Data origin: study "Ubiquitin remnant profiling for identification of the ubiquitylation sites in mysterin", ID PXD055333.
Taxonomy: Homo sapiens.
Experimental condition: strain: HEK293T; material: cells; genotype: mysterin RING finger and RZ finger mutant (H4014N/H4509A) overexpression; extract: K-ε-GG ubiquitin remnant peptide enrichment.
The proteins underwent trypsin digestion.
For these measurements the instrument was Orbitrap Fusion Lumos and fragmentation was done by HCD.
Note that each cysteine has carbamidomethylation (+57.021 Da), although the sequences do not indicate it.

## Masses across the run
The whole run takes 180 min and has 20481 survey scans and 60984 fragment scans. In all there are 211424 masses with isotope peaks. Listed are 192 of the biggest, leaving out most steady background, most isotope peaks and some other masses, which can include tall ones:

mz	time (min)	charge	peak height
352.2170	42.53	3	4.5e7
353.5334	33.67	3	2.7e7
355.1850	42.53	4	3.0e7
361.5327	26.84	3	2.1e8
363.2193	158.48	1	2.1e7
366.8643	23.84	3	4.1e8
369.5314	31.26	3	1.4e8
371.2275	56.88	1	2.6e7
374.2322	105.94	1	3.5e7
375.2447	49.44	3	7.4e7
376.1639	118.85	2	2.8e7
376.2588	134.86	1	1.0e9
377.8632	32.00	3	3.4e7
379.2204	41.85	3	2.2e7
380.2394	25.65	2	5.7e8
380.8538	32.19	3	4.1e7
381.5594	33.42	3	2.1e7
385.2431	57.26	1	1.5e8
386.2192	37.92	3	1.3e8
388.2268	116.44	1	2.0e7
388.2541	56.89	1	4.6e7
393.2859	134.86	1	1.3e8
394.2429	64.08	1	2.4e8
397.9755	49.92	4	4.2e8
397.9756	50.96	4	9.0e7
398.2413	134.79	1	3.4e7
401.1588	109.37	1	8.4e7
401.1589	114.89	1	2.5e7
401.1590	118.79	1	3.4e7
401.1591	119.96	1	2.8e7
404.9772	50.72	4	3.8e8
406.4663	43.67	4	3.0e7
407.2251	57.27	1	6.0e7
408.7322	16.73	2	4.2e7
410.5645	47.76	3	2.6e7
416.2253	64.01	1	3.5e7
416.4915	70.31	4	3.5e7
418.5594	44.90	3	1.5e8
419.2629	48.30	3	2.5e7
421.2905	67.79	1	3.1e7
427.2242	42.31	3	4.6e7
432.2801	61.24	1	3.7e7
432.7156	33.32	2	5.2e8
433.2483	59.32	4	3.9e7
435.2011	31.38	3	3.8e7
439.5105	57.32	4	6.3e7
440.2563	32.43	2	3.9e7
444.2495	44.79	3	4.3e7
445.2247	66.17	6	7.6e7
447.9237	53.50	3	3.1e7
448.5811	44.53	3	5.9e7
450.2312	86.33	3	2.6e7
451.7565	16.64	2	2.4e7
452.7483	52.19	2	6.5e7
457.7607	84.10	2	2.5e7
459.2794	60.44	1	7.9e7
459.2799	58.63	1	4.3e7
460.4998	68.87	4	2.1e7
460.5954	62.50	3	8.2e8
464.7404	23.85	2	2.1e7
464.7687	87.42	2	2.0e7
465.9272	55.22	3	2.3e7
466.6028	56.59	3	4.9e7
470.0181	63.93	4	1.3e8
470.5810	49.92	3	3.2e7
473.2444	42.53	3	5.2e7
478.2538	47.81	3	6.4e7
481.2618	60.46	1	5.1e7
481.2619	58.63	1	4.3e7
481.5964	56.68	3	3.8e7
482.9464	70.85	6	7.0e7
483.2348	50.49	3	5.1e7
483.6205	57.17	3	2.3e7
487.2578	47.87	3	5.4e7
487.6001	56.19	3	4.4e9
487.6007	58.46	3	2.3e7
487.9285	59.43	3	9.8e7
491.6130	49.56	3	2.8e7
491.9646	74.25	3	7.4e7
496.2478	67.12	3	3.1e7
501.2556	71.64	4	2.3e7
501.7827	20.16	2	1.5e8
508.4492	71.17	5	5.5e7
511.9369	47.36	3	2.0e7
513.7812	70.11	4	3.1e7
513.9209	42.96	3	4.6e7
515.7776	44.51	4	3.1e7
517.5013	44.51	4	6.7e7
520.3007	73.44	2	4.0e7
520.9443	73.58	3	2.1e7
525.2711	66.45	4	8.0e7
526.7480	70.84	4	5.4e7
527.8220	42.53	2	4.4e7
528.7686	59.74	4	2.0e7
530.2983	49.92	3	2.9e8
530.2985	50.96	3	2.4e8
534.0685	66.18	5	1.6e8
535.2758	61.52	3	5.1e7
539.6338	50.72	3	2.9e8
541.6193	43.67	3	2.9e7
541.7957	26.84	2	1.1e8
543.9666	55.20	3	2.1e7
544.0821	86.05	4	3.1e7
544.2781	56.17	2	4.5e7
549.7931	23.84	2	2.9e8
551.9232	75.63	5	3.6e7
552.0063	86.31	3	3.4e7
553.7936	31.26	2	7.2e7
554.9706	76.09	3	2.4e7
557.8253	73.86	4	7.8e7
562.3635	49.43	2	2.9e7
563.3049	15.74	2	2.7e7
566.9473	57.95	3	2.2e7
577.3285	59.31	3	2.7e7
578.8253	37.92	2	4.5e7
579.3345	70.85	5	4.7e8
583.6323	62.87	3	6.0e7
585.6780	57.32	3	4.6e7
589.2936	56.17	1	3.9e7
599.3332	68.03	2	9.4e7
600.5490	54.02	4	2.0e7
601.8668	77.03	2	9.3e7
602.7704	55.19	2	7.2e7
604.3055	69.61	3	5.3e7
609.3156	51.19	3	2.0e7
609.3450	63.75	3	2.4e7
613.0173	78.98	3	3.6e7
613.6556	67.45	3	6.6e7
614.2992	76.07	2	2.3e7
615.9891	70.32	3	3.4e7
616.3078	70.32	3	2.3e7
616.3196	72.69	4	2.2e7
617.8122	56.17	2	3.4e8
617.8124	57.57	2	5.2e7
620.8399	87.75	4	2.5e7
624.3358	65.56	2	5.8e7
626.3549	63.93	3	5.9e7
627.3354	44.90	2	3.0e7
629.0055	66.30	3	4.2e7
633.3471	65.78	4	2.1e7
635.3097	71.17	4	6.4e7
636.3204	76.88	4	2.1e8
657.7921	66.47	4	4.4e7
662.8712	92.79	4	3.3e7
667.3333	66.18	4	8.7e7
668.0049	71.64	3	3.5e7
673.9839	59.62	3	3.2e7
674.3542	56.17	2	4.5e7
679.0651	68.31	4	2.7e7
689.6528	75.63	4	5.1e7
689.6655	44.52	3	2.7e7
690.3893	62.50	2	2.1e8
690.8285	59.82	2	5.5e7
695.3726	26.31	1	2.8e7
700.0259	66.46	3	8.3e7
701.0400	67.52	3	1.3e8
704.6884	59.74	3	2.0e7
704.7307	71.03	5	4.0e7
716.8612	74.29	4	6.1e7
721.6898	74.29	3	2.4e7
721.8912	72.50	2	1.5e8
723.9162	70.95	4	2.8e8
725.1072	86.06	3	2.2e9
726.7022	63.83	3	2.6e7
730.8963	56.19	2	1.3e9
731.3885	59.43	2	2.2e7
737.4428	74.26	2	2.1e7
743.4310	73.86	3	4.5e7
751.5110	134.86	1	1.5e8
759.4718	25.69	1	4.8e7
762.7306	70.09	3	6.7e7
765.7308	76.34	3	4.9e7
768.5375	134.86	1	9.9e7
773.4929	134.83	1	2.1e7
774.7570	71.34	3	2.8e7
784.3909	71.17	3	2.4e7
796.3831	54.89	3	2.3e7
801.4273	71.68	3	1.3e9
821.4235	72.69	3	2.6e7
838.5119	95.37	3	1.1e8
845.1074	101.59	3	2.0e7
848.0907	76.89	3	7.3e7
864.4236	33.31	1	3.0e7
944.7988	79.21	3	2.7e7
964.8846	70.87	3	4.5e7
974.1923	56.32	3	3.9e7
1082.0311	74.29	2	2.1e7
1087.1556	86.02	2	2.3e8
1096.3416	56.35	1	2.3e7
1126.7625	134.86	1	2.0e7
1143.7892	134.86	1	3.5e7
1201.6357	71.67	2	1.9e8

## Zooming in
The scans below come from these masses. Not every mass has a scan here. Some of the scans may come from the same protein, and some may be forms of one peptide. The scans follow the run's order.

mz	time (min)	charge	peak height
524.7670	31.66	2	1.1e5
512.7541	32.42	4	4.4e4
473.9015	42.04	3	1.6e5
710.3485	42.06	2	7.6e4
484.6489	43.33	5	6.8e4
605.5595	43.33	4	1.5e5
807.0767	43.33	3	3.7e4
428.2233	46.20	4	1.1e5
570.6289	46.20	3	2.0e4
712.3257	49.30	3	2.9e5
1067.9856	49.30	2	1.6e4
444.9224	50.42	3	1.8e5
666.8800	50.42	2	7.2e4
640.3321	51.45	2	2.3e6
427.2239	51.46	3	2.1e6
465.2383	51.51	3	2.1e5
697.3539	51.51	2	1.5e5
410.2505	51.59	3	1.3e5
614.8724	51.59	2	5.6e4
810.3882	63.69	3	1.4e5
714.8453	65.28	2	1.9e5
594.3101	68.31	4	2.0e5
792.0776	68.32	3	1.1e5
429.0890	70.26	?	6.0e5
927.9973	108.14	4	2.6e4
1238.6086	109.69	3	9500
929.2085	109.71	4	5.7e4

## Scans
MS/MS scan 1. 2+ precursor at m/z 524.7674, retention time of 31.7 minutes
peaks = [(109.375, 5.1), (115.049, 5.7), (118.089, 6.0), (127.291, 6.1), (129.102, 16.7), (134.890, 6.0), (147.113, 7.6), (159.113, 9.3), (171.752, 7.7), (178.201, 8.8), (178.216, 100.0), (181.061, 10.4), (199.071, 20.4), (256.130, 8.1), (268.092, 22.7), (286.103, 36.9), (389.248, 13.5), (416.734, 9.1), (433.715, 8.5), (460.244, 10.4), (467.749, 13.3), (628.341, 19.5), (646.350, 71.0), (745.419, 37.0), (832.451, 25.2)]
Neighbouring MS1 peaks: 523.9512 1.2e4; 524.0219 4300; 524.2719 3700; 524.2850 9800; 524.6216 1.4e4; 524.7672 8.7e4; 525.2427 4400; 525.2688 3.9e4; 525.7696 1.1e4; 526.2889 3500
Interpreted peaks:
129.102,y1-H2O
147.113,y1
199.071,b2-H2O
286.103,b3-H2O
389.248,y2
416.734,y6 2+
460.244,y7 2+
628.341,y4-H2O
646.350,y4
745.419,y5
832.451,y6
Candidate: [Acetyl]-SSSVEQK[GG]K
Chance of being right: 98%
From: PHD finger protein 6 (PHF6, Q8IWS0)

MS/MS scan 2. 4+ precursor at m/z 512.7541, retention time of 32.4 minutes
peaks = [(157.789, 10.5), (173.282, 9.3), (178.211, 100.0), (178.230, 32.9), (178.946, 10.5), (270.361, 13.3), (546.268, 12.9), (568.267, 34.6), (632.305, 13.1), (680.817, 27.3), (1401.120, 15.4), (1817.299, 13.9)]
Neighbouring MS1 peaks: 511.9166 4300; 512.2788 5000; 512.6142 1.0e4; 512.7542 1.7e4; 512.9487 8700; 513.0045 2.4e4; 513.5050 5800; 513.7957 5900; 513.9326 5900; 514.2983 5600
Interpreted peaks:
568.267,y10 2+
632.305,y11 2+
680.817,y12 2+
Candidate: TGK[GG]TVSPQSNSSRPTCAR
Chance of being right: 60%
From: Splicing factor, arginine/serine-rich 19 (SCAF1, Q9H7N4), if the peptide is right

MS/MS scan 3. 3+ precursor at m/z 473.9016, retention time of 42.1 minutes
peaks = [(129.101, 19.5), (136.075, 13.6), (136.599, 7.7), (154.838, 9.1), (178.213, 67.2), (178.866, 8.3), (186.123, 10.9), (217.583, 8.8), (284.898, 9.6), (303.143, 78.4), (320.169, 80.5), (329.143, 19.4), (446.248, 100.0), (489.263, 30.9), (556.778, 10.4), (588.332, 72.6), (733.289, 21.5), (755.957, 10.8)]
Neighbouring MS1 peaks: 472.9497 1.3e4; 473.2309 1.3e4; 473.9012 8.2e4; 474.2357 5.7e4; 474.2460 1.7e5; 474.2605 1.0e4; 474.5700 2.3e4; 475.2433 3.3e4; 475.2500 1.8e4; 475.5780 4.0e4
Interpreted peaks:
129.101,y1-H2O
329.143,int VDN
489.263,y4
588.332,y5
733.289,b5
Candidate: SK[GG]ENCVVDNIK
Chance of being right: 90%
From: DNA-directed RNA polymerase I subunit RPA2 (POLR1B, Q9H9Y6)

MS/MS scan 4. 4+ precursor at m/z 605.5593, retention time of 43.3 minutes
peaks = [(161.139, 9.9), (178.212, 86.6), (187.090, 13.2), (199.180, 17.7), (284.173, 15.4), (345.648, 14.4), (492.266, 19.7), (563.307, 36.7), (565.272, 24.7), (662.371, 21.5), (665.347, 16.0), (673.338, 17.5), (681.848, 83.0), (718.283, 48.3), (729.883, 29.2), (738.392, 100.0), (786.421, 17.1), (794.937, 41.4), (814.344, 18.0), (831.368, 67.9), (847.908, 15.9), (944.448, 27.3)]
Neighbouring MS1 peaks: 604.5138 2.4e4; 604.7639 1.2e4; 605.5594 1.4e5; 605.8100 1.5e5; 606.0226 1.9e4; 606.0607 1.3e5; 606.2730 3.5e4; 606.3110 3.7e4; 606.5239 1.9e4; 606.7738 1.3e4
Interpreted peaks:
187.090,b3 2+
284.173,y2
492.266,y4
563.307,y5
662.371,y6
673.338,y11-NH3 2+
681.848,y11 2+
718.283,b6
729.883,y12-NH3 2+
738.392,y12 2+
786.421,y13-NH3 2+
794.937,y13 2+
814.344,b7-NH3
831.368,b7
944.448,b8
Candidate: DKECGQLLISENQK[GG]VAAHHK
Chance of being right: 90%
From: PHD finger protein 6 (PHF6, Q8IWS0)

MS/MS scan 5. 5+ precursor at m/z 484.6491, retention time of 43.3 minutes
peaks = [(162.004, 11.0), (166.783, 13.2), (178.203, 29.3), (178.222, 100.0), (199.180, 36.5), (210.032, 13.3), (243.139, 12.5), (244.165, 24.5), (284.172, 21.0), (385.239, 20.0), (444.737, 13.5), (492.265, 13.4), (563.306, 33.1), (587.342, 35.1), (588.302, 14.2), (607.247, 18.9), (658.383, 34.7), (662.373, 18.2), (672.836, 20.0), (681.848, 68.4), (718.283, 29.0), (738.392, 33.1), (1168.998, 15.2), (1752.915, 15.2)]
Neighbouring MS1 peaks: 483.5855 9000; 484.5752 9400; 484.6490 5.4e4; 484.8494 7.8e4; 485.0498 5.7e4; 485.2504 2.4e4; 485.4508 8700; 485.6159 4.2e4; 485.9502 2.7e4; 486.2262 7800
The same neutral mass as scan 4, at another charge and at about the same time. Shared peaks include scan 4's b6, y2, y4, y5, y6, y11 2+ and y12 2+.
Interpreted peaks:
284.172,y2
492.265,y4
563.306,y5
662.373,y6
672.836,y11-H2O 2+
681.848,y11 2+
718.283,b6
738.392,y12 2+
Candidate: DKECGQLLISENQK[GG]VAAHHK
Chance of being right: 90%
From: PHD finger protein 6 (PHF6, Q8IWS0)

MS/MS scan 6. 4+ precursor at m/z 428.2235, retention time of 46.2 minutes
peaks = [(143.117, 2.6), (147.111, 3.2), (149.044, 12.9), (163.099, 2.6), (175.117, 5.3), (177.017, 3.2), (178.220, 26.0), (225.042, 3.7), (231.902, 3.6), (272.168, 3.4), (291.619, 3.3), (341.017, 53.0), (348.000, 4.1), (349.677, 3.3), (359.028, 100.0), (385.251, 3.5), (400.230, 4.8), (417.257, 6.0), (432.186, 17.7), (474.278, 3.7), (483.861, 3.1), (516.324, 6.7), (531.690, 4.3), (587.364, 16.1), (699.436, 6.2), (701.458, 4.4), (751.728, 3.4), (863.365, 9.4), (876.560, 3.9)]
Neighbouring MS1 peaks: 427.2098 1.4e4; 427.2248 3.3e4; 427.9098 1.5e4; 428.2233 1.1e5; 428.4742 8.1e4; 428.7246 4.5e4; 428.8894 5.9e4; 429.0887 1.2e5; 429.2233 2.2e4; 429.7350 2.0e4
Interpreted peaks:
175.117,y1
400.230,y2-NH3
417.257,y2
432.186,b8 2+
516.324,y3
587.364,y4
863.365,b8
Candidate: HVHADSTDFLAVK[GG]R
Chance of being right: 90%
From: ATP-dependent DNA helicase Q4 (RECQL4, O94761)

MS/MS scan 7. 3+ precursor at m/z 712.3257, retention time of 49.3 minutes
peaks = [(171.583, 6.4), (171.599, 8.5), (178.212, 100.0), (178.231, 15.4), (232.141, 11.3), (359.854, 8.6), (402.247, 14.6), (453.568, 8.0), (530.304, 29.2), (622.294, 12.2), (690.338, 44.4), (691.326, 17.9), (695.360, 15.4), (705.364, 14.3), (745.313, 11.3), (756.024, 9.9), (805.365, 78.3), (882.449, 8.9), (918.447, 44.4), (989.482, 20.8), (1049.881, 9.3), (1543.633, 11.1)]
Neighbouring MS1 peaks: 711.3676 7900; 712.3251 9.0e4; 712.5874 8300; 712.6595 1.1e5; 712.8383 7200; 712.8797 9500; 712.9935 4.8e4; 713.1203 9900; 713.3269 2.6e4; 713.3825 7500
Interpreted peaks:
232.141,y2
402.247,y4
530.304,y6
622.294,b5-H2O
690.338,y7
805.365,y8
918.447,y9
989.482,y10
Candidate: EGPNK[GG]TGTSCALDCGAGIGR
Chance of being right: 90%
From: N-terminal Xaa-Pro-Lys N-methyltransferase 1 (NTMT1, Q9BV86)

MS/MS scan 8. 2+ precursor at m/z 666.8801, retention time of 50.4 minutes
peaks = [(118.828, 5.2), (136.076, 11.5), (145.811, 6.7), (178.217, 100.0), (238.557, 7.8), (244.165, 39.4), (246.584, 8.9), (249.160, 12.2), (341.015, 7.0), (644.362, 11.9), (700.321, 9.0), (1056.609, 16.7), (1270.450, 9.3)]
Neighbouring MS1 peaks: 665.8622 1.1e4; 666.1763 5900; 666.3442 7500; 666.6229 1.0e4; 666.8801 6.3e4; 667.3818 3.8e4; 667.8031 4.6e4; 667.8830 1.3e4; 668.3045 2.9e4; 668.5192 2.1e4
Interpreted peaks:
136.076,Y immonium
244.165,y2
249.160,a2
644.362,y6
1056.609,y9
Candidate: LYGK[GG]IITADPK
Chance of being right: 90%
From: KIF-binding protein (KIFBP, Q96EK5)

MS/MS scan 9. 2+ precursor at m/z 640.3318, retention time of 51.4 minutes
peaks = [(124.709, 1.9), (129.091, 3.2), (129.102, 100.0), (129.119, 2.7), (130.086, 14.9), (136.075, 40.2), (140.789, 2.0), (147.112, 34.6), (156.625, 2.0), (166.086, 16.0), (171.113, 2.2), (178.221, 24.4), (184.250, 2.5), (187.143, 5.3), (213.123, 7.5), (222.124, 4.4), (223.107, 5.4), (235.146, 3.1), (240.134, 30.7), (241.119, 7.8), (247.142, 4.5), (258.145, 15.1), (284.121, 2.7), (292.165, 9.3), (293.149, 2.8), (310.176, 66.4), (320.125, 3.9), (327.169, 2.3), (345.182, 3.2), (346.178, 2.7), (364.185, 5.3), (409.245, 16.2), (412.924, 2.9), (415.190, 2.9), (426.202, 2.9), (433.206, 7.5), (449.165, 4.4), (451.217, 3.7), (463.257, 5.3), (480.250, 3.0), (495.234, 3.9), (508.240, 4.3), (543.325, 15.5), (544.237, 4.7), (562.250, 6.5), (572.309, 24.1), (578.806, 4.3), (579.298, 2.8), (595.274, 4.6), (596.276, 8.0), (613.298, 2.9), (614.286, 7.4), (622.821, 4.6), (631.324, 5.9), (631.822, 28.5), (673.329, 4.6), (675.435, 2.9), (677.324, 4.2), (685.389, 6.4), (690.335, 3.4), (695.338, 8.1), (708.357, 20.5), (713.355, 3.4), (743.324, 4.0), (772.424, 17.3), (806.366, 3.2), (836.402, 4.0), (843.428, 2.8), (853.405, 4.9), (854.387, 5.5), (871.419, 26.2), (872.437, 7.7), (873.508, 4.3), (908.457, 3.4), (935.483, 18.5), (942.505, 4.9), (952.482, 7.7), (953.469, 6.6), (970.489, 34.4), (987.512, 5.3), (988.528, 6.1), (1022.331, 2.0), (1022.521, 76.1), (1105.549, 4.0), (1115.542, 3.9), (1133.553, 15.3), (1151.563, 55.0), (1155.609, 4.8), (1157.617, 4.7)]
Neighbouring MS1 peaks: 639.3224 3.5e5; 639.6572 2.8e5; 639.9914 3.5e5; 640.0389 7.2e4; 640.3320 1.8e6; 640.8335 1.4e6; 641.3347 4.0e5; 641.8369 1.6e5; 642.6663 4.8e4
Interpreted peaks:
129.102,y1-H2O
130.086,y1-NH3
136.075,Y immonium
147.112,y1
240.134,b2-H2O
241.119,b2-NH3
258.145,b2
292.165,y2-H2O
293.149,y2-NH3
310.176,y2
327.169,b3-H2O
346.178,int YSI-H2O
364.185,int YSI
409.245,y3
426.202,int YVY
451.217,int SYSI
463.257,int SIYV
508.240,b4
572.309,y4
595.274,b5
631.324,precursor-H2O 2+
631.822,precursor-NH3 2+
685.389,y5
708.357,b6
772.424,y6
843.428,a7
853.405,b7-H2O
854.387,b7-NH3
871.419,b7
935.483,y7
952.482,b8-H2O
953.469,b8-NH3
970.489,b8
1022.521,y8
1115.542,b9-H2O
1133.553,b9
1151.563,y9
Candidate: KESYSIYVYK
Chance of being right: 99%
From: Histone H2B type 1-O (H2BC17, P23527) (or a close relative)

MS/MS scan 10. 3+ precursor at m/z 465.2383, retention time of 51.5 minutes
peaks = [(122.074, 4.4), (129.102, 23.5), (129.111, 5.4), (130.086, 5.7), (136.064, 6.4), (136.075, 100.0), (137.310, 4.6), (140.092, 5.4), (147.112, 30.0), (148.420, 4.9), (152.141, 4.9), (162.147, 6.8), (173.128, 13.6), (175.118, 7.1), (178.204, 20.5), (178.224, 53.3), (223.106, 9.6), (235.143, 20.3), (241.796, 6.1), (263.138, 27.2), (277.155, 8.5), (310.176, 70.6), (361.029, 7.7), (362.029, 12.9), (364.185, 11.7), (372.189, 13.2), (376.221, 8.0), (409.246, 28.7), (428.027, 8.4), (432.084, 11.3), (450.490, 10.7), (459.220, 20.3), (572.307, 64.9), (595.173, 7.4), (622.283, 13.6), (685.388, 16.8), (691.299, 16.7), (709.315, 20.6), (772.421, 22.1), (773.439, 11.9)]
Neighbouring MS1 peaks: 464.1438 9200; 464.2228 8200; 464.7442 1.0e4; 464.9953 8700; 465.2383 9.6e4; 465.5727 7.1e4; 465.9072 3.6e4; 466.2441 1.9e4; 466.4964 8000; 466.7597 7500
Against scan 9, the neutral mass is about 114.04 Da heavier. Shared peaks include scan 9's y1, y2, y3, y4, y5 and y6. Moved by the same mass: that scan's b2 to 372.189, b4 to 622.283, b5 to 709.315.
Interpreted peaks:
129.102,y1-H2O
130.086,y1-NH3
136.075,Y immonium
147.112,y1
235.143,int YV-CO
263.138,int YV
277.155,int IY
310.176,y2
364.185,int YSI
372.189,b2
376.221,int IYV
409.246,y3
459.220,b3
572.307,y4
622.283,b4
685.388,y5
691.299,b5-H2O
709.315,b5
772.421,y6
Candidate: K[GG]ESYSIYVYK
Chance of being right: 99%
From: Histone H2B type 1-O (H2BC17, P23527) (or a close relative)

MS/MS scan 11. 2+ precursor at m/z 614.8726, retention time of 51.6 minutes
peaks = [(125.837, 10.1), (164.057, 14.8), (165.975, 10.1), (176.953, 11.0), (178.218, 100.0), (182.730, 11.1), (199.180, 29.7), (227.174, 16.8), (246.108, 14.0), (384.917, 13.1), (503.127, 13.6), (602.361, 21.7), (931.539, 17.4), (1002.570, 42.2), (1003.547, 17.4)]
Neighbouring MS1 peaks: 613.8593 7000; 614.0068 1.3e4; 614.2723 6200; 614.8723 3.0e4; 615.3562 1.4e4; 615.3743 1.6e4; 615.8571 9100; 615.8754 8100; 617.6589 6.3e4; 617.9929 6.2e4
Interpreted peaks:
199.180,a2
227.174,b2
602.361,y5
931.539,y7
1002.570,y8
Candidate: LLASK[GG]SLLNR
Chance of being right: 90%
From: Translocon-associated protein subunit beta (SSR2, P43308)

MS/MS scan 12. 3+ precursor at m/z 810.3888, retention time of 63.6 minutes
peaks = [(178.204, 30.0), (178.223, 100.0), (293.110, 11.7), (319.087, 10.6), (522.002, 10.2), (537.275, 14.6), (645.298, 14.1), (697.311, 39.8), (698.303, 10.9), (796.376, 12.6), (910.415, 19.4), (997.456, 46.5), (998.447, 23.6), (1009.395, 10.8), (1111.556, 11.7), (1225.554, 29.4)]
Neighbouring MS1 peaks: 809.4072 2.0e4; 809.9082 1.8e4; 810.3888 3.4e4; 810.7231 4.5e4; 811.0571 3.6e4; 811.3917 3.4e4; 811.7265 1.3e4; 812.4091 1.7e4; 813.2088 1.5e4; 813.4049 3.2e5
Interpreted peaks:
293.110,b2
537.275,y4
645.298,b4-H2O
697.311,y5
796.376,y6
910.415,y7
997.456,y8
1225.554,y10
Candidate: EYQK[GG]ISNQVDLSNVCAQYR
Chance of being right: 90%
From: Nuclear pore complex protein Nup155 (NUP155, O75694)

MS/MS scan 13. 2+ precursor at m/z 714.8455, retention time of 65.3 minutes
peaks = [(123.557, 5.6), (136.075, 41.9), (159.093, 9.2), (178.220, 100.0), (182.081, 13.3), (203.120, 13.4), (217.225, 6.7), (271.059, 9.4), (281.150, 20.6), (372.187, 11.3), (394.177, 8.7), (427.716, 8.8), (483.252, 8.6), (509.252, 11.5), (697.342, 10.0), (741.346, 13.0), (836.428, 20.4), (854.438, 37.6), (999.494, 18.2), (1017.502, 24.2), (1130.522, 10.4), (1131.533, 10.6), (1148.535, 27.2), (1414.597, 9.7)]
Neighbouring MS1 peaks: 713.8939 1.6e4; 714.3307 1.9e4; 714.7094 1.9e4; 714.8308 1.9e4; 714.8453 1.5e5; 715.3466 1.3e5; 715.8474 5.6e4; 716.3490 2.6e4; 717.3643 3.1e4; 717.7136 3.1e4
Interpreted peaks:
136.075,Y immonium
182.081,y1
281.150,y2
372.187,b2
394.177,y3-H2O
427.716,b7 2+
483.252,int PSQGI
509.252,b8 2+
741.346,b6
836.428,b7-H2O
854.438,b7
999.494,b8-H2O
1017.502,b8
1130.522,b9-H2O
1131.533,b9-NH3
1148.535,b9
Candidate: EK[GG]PSQGIYMVY
Chance of being right: 99%
From: PHD finger protein 6 (PHF6, Q8IWS0)

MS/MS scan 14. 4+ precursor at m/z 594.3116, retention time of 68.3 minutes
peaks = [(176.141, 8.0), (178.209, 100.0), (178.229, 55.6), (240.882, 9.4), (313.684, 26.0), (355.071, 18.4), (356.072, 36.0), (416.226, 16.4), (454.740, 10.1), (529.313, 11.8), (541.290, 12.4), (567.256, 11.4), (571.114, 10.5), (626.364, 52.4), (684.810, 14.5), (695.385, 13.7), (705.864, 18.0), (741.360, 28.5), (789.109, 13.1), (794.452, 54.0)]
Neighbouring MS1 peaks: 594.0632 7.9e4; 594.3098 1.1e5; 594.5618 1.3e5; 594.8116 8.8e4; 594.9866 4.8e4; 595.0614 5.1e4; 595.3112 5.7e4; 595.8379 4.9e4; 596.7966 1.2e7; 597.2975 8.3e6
Interpreted peaks:
313.684,y6 2+
416.226,y4
529.313,y5
626.364,y6
684.810,b11 2+
741.360,b12 2+
794.452,y8
Candidate: SHCTVK[GG]DPESLLVPAPLSGPR
Chance of being right: 90%
From: Nonsense-mediated mRNA decay factor SMG8 (SMG8, Q8ND04)

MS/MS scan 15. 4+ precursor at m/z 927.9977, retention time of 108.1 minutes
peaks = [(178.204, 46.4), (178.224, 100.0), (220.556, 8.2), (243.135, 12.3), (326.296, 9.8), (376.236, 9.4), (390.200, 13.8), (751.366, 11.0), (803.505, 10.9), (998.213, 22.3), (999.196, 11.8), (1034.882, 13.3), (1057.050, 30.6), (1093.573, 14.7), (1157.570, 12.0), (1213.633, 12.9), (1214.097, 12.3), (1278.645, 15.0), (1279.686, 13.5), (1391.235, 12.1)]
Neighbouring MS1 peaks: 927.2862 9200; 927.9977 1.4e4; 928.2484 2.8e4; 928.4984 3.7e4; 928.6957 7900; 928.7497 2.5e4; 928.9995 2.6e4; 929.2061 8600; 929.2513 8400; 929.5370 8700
Interpreted peaks:
243.135,b2
390.200,b3
1057.050,y17 2+
1213.633,y20 2+
1391.235,y23 2+
Candidate: EIFLSQPILLELEAPLK[GG]ICGDIHGQYTDLLR
Chance of being right: 60%
From: Serine/threonine-protein phosphatase PP1-beta catalytic subunit (PPP1CB, P62140), if the peptide is right

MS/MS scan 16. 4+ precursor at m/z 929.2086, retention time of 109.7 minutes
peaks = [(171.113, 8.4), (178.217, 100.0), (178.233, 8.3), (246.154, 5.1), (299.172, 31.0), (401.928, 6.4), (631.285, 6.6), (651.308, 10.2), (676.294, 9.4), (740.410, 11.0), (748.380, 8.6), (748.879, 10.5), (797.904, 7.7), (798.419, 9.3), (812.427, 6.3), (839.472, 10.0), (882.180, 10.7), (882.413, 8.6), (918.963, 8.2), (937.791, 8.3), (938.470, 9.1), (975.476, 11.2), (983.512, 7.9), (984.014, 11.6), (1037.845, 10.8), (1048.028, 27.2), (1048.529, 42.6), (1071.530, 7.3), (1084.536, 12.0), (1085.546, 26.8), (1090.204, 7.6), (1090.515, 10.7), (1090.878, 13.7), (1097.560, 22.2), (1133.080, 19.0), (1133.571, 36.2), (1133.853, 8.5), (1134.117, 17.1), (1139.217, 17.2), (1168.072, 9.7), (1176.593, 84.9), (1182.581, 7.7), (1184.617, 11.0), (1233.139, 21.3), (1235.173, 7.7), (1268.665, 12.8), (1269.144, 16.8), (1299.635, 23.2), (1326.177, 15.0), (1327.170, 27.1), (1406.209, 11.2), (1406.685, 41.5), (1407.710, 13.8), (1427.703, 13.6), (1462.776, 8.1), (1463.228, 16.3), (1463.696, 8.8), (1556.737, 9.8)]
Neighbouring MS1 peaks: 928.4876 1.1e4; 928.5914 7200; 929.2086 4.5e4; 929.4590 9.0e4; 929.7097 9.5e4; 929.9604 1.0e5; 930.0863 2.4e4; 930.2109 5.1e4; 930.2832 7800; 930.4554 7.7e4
Interpreted peaks:
171.113,b2
246.154,y2
299.172,b3
651.308,y5
748.380,y12 2+
748.879,y12 2+ 13C
797.904,y13 2+
937.791,y23 3+
975.476,y24 3+
983.512,y15 2+
984.014,y15 2+ 13C
1048.028,y16 2+
1048.529,y16 2+ 13C
1090.204,y28 3+
1097.560,y17 2+
1133.080,y18 2+
1139.217,y29 3+
1168.072,y19-NH3 2+
1176.593,y19 2+
1233.139,y20 2+
1268.665,y21 2+
1326.177,y22 2+
1406.209,y23 2+
Candidate: AVQFGTGELCDAISAVEEK[GG]VSYLRPLDFEEAR
Chance of being right: 99%
From: KIF-binding protein (KIFBP, Q96EK5)

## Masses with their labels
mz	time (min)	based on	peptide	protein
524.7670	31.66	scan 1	[Acetyl]-SSSVEQK[GG]K	PHF6
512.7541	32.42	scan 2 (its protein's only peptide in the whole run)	TGK[GG]TVSPQSNSSRPTCAR (uncertain)	SCAF1, if the peptide is right (rests on one peptide)
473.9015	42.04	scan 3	SK[GG]ENCVVDNIK	POLR1B
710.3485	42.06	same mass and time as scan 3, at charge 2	SK[GG]ENCVVDNIK	POLR1B
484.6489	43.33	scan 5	DKECGQLLISENQK[GG]VAAHHK	PHF6
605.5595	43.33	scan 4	DKECGQLLISENQK[GG]VAAHHK	PHF6
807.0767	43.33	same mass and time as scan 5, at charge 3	DKECGQLLISENQK[GG]VAAHHK	PHF6
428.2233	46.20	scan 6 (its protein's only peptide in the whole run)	HVHADSTDFLAVK[GG]R	RECQL4 (rests on one peptide)
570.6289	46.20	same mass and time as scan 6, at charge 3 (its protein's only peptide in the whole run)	HVHADSTDFLAVK[GG]R	RECQL4 (rests on one peptide)
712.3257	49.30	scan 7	EGPNK[GG]TGTSCALDCGAGIGR	NTMT1
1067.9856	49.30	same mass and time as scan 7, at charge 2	EGPNK[GG]TGTSCALDCGAGIGR	NTMT1
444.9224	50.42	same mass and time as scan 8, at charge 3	LYGK[GG]IITADPK	KIFBP
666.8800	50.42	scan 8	LYGK[GG]IITADPK	KIFBP
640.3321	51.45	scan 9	KESYSIYVYK	H2BC17 (or a close relative)
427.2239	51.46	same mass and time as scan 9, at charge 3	KESYSIYVYK	H2BC17 (or a close relative)
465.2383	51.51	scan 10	K[GG]ESYSIYVYK	H2BC17 (or a close relative)
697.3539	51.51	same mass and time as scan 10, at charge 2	K[GG]ESYSIYVYK	H2BC17 (or a close relative)
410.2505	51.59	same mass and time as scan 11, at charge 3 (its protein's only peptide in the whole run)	LLASK[GG]SLLNR	SSR2 (rests on one peptide)
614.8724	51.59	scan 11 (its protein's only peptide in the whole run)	LLASK[GG]SLLNR	SSR2 (rests on one peptide)
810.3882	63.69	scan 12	EYQK[GG]ISNQVDLSNVCAQYR	NUP155
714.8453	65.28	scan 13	EK[GG]PSQGIYMVY	PHF6
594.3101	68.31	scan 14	SHCTVK[GG]DPESLLVPAPLSGPR	SMG8
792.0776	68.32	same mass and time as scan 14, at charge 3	SHCTVK[GG]DPESLLVPAPLSGPR	SMG8
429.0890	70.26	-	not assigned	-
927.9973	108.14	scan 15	EIFLSQPILLELEAPLK[GG]ICGDIHGQYTDLLR (uncertain)	PPP1CB, if the peptide is right
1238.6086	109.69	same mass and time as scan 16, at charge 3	AVQFGTGELCDAISAVEEK[GG]VSYLRPLDFEEAR	KIFBP
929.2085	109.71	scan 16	AVQFGTGELCDAISAVEEK[GG]VSYLRPLDFEEAR	KIFBP

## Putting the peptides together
- Scans 1, 4, 5 and 13: 3 peptides of PHD finger protein 6 (PHF6, Q8IWS0). These scans cover residues 2-9, 25-44 and 117-127 of its 365 residues.
- Scans 8 and 16: 2 peptides of KIF-binding protein (KIFBP, Q96EK5). These scans cover residues 362-393 and 553-563 of its 621 residues.